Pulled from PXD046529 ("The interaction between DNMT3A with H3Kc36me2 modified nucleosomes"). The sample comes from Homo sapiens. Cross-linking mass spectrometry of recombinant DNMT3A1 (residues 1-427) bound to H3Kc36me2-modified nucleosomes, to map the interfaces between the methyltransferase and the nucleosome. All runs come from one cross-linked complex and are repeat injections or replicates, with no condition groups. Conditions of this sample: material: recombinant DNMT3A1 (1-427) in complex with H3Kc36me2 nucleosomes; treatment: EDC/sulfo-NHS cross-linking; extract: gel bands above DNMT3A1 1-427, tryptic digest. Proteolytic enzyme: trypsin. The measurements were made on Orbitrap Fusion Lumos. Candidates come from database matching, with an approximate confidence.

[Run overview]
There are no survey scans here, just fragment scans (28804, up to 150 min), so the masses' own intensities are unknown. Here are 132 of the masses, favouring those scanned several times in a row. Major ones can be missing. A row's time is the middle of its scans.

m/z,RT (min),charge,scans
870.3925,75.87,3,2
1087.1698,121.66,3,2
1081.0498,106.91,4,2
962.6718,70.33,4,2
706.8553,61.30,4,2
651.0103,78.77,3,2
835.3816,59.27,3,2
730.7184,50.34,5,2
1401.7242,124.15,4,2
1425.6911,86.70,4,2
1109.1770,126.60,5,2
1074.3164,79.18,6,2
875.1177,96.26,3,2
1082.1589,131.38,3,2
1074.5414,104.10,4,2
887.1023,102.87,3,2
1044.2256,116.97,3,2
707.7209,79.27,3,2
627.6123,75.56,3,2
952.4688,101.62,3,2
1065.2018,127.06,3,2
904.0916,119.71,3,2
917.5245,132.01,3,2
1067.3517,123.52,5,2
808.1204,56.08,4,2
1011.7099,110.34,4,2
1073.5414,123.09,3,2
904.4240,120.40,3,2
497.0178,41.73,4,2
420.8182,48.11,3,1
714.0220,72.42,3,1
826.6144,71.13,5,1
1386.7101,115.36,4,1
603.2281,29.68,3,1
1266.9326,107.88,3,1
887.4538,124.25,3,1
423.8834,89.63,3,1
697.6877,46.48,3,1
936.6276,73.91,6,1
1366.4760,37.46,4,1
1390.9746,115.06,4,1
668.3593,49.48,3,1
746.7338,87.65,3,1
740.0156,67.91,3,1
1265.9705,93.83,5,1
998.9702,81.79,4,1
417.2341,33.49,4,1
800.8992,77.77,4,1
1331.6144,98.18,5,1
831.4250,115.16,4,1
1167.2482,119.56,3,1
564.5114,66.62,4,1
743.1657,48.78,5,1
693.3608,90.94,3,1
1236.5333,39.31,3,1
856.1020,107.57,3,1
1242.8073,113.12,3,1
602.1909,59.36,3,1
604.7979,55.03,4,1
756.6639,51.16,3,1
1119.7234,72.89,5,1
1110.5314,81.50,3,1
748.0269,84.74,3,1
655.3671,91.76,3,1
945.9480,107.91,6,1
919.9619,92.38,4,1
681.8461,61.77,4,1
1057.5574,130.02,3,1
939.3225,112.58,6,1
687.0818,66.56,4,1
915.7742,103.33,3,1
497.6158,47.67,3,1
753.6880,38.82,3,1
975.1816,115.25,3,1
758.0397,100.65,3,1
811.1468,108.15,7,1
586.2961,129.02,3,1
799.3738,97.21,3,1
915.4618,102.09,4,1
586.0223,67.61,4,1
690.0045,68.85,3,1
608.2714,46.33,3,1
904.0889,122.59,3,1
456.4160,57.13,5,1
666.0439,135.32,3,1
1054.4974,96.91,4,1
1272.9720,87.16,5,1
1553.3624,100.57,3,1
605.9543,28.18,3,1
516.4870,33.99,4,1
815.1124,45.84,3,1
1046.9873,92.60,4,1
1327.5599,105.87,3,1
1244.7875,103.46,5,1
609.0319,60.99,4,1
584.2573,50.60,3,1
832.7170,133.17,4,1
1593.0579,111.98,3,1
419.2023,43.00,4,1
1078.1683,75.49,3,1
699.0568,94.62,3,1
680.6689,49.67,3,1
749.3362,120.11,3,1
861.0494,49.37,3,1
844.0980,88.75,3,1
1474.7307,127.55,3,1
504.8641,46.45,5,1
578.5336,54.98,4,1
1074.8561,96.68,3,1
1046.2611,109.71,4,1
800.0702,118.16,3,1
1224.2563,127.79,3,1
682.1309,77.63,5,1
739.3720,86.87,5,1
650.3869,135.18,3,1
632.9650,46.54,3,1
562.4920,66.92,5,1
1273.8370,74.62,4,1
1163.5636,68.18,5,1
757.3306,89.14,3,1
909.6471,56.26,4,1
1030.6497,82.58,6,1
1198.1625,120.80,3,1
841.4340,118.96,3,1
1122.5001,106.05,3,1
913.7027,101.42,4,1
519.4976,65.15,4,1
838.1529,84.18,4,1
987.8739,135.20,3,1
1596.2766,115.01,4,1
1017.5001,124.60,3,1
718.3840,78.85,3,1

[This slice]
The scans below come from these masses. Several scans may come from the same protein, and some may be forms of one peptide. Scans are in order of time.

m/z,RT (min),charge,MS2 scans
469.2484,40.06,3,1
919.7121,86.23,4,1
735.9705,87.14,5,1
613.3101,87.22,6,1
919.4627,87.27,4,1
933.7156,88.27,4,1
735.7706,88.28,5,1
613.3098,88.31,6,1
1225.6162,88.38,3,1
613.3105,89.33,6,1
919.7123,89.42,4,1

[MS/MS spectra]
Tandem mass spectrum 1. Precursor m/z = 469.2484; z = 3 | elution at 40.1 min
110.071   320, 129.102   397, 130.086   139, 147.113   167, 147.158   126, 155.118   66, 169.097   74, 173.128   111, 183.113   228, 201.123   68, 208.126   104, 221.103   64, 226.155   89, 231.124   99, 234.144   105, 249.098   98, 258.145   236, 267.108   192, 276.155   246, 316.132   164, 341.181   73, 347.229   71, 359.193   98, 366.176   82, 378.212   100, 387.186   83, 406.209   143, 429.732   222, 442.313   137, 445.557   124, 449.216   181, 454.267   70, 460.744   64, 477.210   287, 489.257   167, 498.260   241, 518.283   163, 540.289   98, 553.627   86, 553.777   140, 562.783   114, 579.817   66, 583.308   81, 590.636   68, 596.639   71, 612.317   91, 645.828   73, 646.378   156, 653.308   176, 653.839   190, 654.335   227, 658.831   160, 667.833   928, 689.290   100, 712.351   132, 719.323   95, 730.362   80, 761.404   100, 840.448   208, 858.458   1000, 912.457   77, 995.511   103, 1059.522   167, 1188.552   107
Identified fragments:
  110.071 H immonium
  129.102 y1-H2O
  130.086 y1-NH3
  147.113 y1
  155.118 a2
  183.113 b2
  249.098 int. EH-H2O
  258.145 y2-H2O
  267.108 int. EH
  276.155 y2
  341.181 int. PDK
  366.176 int. VEH
  387.186 y3-H2O
  429.732 y7++
  449.216 int. T[Dehydrated]VEH
  454.267 int. PDKL
  489.257 y8-H2O++
  498.260 y8++
  518.283 y4
  553.777 y9-H2O++
  562.783 y9++
  583.308 int. PDKLE
  612.317 y10++
  646.378 y5
  653.839 y11++
  654.335 y11++ iso1
  712.351 int. PDKLEE
  761.404 y6
  840.448 y7-H2O
  858.458 y7
  995.511 y8
Top hit: VT[Dehydrated]VEHPDKLEEK
Match probability: 0.55
Other possibilities: VTVE[Dehydrated]HPDKLEEK (prob. 0.35)
Positional isomers that this scan does not fully resolve.
Protein: Maltose/maltodextrin-binding periplasmic protein (malE, P0AEX9, Escherichia coli)

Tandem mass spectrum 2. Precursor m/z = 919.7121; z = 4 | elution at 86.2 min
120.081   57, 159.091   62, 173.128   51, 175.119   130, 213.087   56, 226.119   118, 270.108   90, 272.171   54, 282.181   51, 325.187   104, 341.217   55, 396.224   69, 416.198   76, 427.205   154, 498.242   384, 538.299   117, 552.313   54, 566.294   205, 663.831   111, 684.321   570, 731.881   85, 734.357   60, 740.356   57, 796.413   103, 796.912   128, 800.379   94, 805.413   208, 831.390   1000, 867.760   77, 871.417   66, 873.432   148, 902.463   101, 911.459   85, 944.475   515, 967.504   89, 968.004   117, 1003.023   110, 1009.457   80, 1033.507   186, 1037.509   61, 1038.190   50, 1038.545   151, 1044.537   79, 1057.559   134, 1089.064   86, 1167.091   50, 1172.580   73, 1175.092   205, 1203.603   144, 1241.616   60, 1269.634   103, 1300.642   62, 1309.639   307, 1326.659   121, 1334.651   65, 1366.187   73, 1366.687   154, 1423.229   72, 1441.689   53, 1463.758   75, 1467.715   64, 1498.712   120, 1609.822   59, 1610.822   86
Identified fragments:
  120.081 F immonium
  159.091 W immonium
  173.128 a2
  175.119 y1
  213.087 int. PD
  226.119 int. PQ
  270.108 int. DGP
  282.181 b3-H2O
  325.187 int. PQV
  396.224 int. PQVA
  416.198 y6++
  427.205 y3
  498.242 y4
  538.299 a5
  566.294 b5
  663.831 y11++
  684.321 y5
  796.912 b13-H2O++
  800.379 y14++
  831.390 y6
  871.417 y16++
  911.459 b25+++
  944.475 y7
  968.004 b16++
  1033.507 y19++
  1037.509 y27+++
  1057.559 y8
  1172.580 y9
  1269.634 y10
  1309.639 y11-NH3
  1326.659 y11
  1366.687 b25++
  1423.229 b26++
  1441.689 y12
  1463.758 b12
  1498.712 y13
  1610.822 b13
Top hit: VTVEHPDKLEEK[Carboxymethyl]FPQVAATGDGPDIIFWAHDR
Match probability: 0.35
Other possibilities: VTVEHPDK[Carboxymethyl]LEEKFPQVAATGDGPDIIFWAHDR (prob. 0.35)
Positional isomers that this scan does not fully resolve.
Protein: Maltose/maltodextrin-binding periplasmic protein (malE, P0AEX9, Escherichia coli), if the peptide is right

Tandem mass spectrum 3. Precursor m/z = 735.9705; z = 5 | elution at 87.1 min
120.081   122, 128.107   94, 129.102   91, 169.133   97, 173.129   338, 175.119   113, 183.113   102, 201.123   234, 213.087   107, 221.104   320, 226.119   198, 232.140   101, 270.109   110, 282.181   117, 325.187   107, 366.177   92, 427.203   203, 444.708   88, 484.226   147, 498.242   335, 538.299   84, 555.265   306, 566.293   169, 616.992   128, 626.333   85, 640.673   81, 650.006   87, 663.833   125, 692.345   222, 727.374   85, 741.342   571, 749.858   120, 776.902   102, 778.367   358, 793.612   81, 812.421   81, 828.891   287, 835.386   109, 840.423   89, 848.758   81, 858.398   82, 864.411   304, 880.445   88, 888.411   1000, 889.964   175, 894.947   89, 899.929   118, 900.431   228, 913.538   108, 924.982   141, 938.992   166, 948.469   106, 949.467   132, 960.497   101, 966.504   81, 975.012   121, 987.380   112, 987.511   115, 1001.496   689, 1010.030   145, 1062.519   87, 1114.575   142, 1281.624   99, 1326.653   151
Identified fragments: none
Top hit: unidentified

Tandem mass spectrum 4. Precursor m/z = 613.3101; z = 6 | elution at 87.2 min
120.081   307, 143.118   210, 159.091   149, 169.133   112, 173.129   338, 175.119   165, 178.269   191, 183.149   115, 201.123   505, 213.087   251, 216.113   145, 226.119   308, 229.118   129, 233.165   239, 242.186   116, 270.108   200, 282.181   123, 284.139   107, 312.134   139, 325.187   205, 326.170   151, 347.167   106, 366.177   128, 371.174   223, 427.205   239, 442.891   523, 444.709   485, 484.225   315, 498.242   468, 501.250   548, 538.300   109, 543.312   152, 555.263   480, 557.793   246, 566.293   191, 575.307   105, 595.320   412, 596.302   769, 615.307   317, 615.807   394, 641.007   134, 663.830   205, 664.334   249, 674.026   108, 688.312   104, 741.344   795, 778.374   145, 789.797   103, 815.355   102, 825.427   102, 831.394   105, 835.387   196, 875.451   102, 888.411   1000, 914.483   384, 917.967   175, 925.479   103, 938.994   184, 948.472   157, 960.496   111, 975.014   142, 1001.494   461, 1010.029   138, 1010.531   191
Identified fragments:
  120.081 F immonium
  159.091 W immonium
  173.129 a2
  175.119 y1
  201.123 b2
  213.087 int. PD
  226.119 int. PQ
  229.118 int. VE
  242.186 int. KL
  270.108 int. DGP
  282.181 b3-H2O
  325.187 int. PQV
  326.170 int. PDI
  347.167 y2
  366.177 int. VEH
  371.174 y5++
  442.891 y10+++
  444.709 y6++
  484.225 y3
  501.250 y7++
  538.300 a5
  555.263 y4
  557.793 y8++
  566.293 b5
  615.307 y9++
  615.807 y9++ iso1
  663.830 y10++
  664.334 y10++ iso1
  741.344 y5
  778.374 b7
  825.427 b14++
  888.411 y6
  938.994 b16++
  1001.494 y7
  1010.029 b18++
  1010.531 b18++ iso1
Top hit: VTVEHPDKLEEKFPQVAATGDGPDIIFWAHD[Carbamidomethyl]R
Match probability: 0.65
Other possibilities: VTVEHPDKLEEKFPQVAATGDGPDIIFWAH[Carbamidomethyl]DR (prob. 0.10)
Positional isomers that this scan does not fully resolve.
Protein: Maltose/maltodextrin-binding periplasmic protein (malE, P0AEX9, Escherichia coli), if the peptide is right

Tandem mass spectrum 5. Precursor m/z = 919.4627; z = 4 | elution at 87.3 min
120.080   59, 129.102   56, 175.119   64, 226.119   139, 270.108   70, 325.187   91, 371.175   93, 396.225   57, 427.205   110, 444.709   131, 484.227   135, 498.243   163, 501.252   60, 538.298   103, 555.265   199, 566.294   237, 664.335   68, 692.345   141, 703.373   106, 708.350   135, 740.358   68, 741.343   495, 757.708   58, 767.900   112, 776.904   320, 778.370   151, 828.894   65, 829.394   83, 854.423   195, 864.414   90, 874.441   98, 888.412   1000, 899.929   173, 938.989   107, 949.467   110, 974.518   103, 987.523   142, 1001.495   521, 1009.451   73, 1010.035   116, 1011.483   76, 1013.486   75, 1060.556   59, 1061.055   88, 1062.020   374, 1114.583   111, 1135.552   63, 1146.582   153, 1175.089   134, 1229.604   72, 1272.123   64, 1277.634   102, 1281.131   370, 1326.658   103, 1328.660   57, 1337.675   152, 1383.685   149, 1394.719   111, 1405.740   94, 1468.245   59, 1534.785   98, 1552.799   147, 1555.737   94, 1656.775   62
Identified fragments:
  120.080 F immonium
  175.119 y1
  226.119 int. PQ
  270.108 int. DGP
  325.187 int. PQV
  371.175 y5++
  396.225 int. PQVA
  444.709 y6++
  484.227 y3
  501.252 y7++
  538.298 a5
  555.265 y4
  566.294 b5
  692.345 y11++
  703.373 b12++
  708.350 y19+++
  741.343 y5
  767.900 b13-H2O++
  776.904 b13++
  778.370 b7
  828.894 y14++
  829.394 y14++ iso1
  854.423 b24+++
  864.414 y15++
  888.412 y6
  899.929 y16++
  938.989 b16++
  949.467 y17++
  974.518 b17++
  1001.495 y7
  1010.035 b18++
  1013.486 y18++
  1060.556 b19++
  1061.055 b19++ iso1
  1062.020 y19++
  1114.583 y8
  1135.552 y20++
  1146.582 b21++
  1175.089 b22++
  1229.604 y9
  1272.123 b24-H2O++
  1277.634 b11
  1281.131 b24++
  1326.658 y10
  1328.660 y23++
  1337.675 b25++
  1383.685 y11
  1405.740 b12
  1534.785 b13-H2O
  1552.799 b13
  1555.737 y13
  1656.775 y14
Top hit: VTVEHPDKLEEKFPQVAATGDGPDIIFWAH[Carbamidomethyl]DR
Match probability: 0.40
Other possibilities: VTVEHPDKLEEKFPQVAATGDGPDIIFWAHD[Carbamidomethyl]R (prob. 0.35)
Positional isomers that this scan does not fully resolve.
Protein: Maltose/maltodextrin-binding periplasmic protein (malE, P0AEX9, Escherichia coli), if the peptide is right

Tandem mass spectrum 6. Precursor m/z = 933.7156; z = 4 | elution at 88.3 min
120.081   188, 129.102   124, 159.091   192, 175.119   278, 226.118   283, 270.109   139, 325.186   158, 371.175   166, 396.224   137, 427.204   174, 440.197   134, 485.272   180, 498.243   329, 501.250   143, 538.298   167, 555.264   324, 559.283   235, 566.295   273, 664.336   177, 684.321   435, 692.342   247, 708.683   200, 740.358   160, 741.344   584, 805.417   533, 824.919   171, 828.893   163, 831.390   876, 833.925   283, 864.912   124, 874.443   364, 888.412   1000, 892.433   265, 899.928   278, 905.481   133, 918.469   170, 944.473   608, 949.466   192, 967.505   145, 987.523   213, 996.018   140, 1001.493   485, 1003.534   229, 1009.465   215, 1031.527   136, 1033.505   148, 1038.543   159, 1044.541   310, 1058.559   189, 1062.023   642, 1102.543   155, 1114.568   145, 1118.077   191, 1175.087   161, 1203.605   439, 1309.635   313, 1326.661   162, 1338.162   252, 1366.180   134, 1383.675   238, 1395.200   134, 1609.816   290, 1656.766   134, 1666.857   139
Identified fragments:
  120.081 F immonium
  159.091 W immonium
  175.119 y1
  226.118 int. PQ
  270.109 int. DGP
  325.186 int. PQV
  396.224 int. PQVA
  427.204 y3
  498.243 y4
  538.298 a5
  566.295 b5
  664.336 b16+++
  684.321 y5
  741.344 y13-NH3++
  824.919 b13-H2O++
  831.390 y6
  833.925 b13++
  892.433 b24+++
  944.473 y7
  996.018 b16++
  1031.527 b17++
  1033.505 y19++
  1102.543 b29+++
  1203.605 b21++
  1309.635 y11-NH3
  1326.661 y11
Top hit: VTVEHPDKLEEK[Glutaryl]FPQVAATGDGPDIIFWAHDR
Match probability: 0.20
Other possibilities: VTVEHPDK[Glutaryl]LEEKFPQVAATGDGPDIIFWAHDR (prob. 0.15)
Positional isomers that this scan does not fully resolve.
Protein: Maltose/maltodextrin-binding periplasmic protein (malE, P0AEX9, Escherichia coli), if the peptide is right

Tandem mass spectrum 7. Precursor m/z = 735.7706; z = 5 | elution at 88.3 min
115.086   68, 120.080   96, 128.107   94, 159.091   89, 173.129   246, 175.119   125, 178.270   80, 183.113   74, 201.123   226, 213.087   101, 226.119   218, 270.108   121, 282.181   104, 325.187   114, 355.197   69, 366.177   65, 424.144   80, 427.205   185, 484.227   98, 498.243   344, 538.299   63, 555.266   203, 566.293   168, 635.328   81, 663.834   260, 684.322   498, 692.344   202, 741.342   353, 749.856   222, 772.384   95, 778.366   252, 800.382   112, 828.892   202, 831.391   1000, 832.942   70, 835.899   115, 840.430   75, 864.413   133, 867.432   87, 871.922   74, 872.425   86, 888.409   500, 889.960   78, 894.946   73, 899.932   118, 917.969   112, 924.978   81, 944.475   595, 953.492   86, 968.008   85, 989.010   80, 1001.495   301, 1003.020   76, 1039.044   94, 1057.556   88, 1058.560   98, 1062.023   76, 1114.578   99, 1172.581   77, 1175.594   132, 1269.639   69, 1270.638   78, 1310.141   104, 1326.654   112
Identified fragments:
  120.080 F immonium
  159.091 W immonium
  173.129 a2
  175.119 y1
  183.113 b2-H2O
  201.123 b2
  213.087 int. PD
  226.119 int. PQ
  270.108 int. DGP
  282.181 b3-H2O
  325.187 int. PQV
  366.177 int. VEH
  427.205 y3
  498.243 y4
  538.299 a5
  566.293 b5
  635.328 y10++
  663.834 y11++
  684.322 y5
  741.342 y13-NH3++
  749.856 y13++
  778.366 b7
  800.382 y14++
  831.391 y6
  835.899 y15++
  917.969 b15++
  944.475 y7
  1003.020 b17++
  1057.556 y8
  1058.560 b9-H2O
  1172.581 y9
  1269.639 y10
  1270.638 y10 iso1
  1326.654 y11
Top hit: VTVEHPDK[Carbamidomethyl]LEEKFPQVAATGDGPDIIFWAHDR
Match probability: 0.40
Other possibilities: VTVEHPDKLEEK[Carbamidomethyl]FPQVAATGDGPDIIFWAHDR (prob. 0.15); VTVEHPDKLEE[Carbamidomethyl]KFPQVAATGDGPDIIFWAHDR (prob. 0.05); VTVEHPDKLE[Carbamidomethyl]EKFPQVAATGDGPDIIFWAHDR (prob. 0.05)
Positional isomers that this scan does not fully resolve.
Protein: Maltose/maltodextrin-binding periplasmic protein (malE, P0AEX9, Escherichia coli), if the peptide is right

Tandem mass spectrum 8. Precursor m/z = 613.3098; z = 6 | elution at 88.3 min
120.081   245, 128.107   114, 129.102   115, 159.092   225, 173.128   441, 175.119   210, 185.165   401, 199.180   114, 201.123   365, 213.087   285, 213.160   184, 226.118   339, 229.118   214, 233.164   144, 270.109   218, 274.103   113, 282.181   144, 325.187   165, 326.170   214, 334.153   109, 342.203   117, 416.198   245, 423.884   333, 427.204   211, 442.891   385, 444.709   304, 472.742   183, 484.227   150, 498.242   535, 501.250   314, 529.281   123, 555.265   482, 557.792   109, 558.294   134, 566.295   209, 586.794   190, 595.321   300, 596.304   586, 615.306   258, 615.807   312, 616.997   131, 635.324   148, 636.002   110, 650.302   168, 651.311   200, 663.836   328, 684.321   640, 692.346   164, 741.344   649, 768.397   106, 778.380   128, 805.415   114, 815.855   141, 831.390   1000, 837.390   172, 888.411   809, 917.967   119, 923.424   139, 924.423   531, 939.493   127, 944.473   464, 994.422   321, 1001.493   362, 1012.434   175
Identified fragments: none
Top hit: none found

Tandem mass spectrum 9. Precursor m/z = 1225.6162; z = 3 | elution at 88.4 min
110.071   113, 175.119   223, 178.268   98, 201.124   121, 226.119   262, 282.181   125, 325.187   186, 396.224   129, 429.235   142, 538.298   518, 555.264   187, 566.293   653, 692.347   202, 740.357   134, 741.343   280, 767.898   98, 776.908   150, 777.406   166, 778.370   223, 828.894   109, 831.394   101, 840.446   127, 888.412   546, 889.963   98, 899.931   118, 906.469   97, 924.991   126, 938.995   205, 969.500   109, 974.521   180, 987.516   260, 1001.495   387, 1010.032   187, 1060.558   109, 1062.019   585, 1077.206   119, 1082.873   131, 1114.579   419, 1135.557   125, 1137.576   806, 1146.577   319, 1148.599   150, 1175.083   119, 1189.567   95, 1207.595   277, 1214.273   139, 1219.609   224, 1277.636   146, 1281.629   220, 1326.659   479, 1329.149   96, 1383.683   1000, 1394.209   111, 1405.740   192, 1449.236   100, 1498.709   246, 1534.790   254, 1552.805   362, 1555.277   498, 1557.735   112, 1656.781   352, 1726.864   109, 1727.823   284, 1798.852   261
Identified fragments:
  110.071 H immonium
  175.119 y1
  201.124 b2
  226.119 int. PQ
  282.181 b3-H2O
  325.187 int. PQV
  396.224 int. PQVA
  429.235 b4
  538.298 a5
  555.264 y4
  566.293 b5
  692.347 y11++
  741.343 y5
  767.898 b13-H2O++
  776.908 b13++
  777.406 b13++ iso1
  778.370 b7
  828.894 y14++
  888.412 y6
  899.931 y16++
  906.469 b8
  938.995 b16++
  974.521 b17++
  1001.495 y7
  1010.032 b18++
  1060.558 b19++
  1062.019 y19++
  1114.579 y8
  1135.557 y20++
  1137.576 b21-H2O++
  1146.577 b21++
  1148.599 b10
  1175.083 b22++
  1219.609 prec-H2O+++
  1277.636 b11
  1326.659 y10
  1329.149 b25-NH3++
  1383.683 y11
  1394.209 b26++
  1405.740 b12
  1449.236 y25++
  1498.709 y12
  1534.790 b13-H2O
  1552.805 b13
  1555.277 y27++
  1656.781 y14
  1727.823 y15
  1798.852 y16
Top hit: VTVEHPDKLEEKFPQVAATGDGPDIIFWAH[Carbamidomethyl]DR
Match probability: 0.40
Other possibilities: VTVEHPDKLEEKFPQVAATGDGPDIIFWAHD[Carbamidomethyl]R (prob. 0.35)
Positional isomers that this scan does not fully resolve.
Protein: Maltose/maltodextrin-binding periplasmic protein (malE, P0AEX9, Escherichia coli), if the peptide is right

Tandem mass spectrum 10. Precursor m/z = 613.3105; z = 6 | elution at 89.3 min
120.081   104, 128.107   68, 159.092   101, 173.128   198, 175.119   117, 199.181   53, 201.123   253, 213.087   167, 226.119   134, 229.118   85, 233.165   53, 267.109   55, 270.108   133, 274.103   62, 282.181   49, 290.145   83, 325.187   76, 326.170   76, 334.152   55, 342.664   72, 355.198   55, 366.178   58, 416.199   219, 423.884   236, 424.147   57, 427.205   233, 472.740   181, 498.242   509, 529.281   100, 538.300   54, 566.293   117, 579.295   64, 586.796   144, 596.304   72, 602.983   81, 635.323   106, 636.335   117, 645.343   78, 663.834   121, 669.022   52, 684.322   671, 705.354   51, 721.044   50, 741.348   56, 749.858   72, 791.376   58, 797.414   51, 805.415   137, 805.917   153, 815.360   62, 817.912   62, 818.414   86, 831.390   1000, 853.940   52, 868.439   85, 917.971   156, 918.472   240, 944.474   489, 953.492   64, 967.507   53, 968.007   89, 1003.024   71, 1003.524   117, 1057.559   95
Identified fragments:
  120.081 F immonium
  159.092 W immonium
  173.128 a2
  175.119 y1
  201.123 b2
  213.087 int. PD
  226.119 int. PQ
  229.118 int. VE
  267.109 int. EH
  270.108 int. DGP
  274.103 int. TGD
  282.181 b3-H2O
  290.145 y2
  325.187 int. PQV
  326.170 int. PDI
  334.152 y5-NH3++
  342.664 y5++
  366.178 int. VEH
  416.199 y6++
  423.884 y10+++
  427.205 y3
  472.740 y7++
  498.242 y4
  529.281 y8++
  538.300 a5
  566.293 b5
  586.796 y9++
  635.323 y10++
  645.343 b16+++
  663.834 y11++
  669.022 b17+++
  684.322 y5
  741.348 y13-NH3++
  749.858 y13++
  791.376 y14-H2O++
  805.415 b13++
  805.917 b13++ iso1
  831.390 y6
  853.940 b14++
  917.971 b15++
  918.472 b15++ iso1
  944.474 y7
  967.507 b16++
  968.007 b16++ iso1
  1003.024 b17++
  1003.524 b17++ iso1
  1057.559 y8
Top hit: VTVEHPDKLEEK[Carbamidomethyl]FPQVAATGDGPDIIFWAHDR
Match probability: 0.25
Other possibilities: VTVEHPDK[Carbamidomethyl]LEEKFPQVAATGDGPDIIFWAHDR (prob. 0.20); VTVEHPDKLEE[Carbamidomethyl]KFPQVAATGDGPDIIFWAHDR (prob. 0.10); VTVEHPD[Carbamidomethyl]KLEEKFPQVAATGDGPDIIFWAHDR (prob. 0.10)
Positional isomers that this scan does not fully resolve.
Protein: Maltose/maltodextrin-binding periplasmic protein (malE, P0AEX9, Escherichia coli), if the peptide is right

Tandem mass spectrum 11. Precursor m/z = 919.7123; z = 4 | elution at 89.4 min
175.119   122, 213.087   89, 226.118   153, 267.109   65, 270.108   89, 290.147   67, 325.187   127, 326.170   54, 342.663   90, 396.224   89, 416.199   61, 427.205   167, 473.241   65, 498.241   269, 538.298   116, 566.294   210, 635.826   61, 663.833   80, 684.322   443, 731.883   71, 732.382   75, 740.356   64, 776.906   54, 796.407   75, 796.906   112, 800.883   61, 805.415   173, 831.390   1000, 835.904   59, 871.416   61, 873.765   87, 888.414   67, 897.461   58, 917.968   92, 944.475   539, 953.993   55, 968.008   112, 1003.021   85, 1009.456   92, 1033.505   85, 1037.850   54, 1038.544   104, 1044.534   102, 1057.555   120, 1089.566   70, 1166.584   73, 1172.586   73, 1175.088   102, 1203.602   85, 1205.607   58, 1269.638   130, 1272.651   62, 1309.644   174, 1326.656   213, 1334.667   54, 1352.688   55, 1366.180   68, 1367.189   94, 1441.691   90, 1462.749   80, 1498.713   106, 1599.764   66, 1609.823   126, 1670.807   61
Identified fragments:
  175.119 y1
  213.087 int. PD
  226.118 int. PQ
  267.109 int. EH
  270.108 int. DGP
  290.147 y2
  325.187 int. PQV
  326.170 int. PDI
  342.663 y5++
  396.224 int. PQVA
  416.199 y6++
  427.205 y3
  498.241 y4
  538.298 a5
  566.294 b5
  663.833 y11++
  684.322 y5
  732.382 b12++
  796.906 b13-H2O++
  831.390 y6
  835.904 y15++
  871.416 y16++
  873.765 b24+++
  944.475 y7
  968.008 b16++
  1033.505 y19++
  1057.555 y8
  1089.566 b19++
  1166.584 b21-H2O++
  1172.586 y9
  1269.638 y10
  1309.644 y11-NH3
  1326.656 y11
  1441.691 y12
  1498.713 y13
  1599.764 y14
  1670.807 y15
Top hit: VTVEHPDKLEEK[Carboxymethyl]FPQVAATGDGPDIIFWAHDR
Match probability: 0.35
Other possibilities: VTVEHPDK[Carboxymethyl]LEEKFPQVAATGDGPDIIFWAHDR (prob. 0.35)
Positional isomers that this scan does not fully resolve.
Protein: Maltose/maltodextrin-binding periplasmic protein (malE, P0AEX9, Escherichia coli), if the peptide is right

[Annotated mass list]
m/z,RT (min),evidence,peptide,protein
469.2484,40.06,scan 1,VT[Dehydrated]VEHPDKLEEK (site uncertain),malE
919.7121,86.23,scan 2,VTVEHPDKLEEK[Carboxymethyl]FPQVAATGDGPDIIFWAHDR (only a guess),"malE, if the peptide is right"
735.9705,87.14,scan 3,unlabelled,-
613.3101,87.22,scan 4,VTVEHPDKLEEKFPQVAATGDGPDIIFWAHD[Carbamidomethyl]R (uncertain),"malE, if the peptide is right"
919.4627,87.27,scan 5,VTVEHPDKLEEKFPQVAATGDGPDIIFWAH[Carbamidomethyl]DR (only a guess),"malE, if the peptide is right"
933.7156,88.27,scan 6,VTVEHPDKLEEK[Glutaryl]FPQVAATGDGPDIIFWAHDR (only a guess),"malE, if the peptide is right"
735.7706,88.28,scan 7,VTVEHPDK[Carbamidomethyl]LEEKFPQVAATGDGPDIIFWAHDR (only a guess),"malE, if the peptide is right"
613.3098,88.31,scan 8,unlabelled,-
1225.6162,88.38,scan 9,VTVEHPDKLEEKFPQVAATGDGPDIIFWAH[Carbamidomethyl]DR (only a guess),"malE, if the peptide is right"
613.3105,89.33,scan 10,VTVEHPDKLEEK[Carbamidomethyl]FPQVAATGDGPDIIFWAHDR (only a guess),"malE, if the peptide is right"
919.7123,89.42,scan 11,VTVEHPDKLEEK[Carboxymethyl]FPQVAATGDGPDIIFWAHDR (only a guess),"malE, if the peptide is right"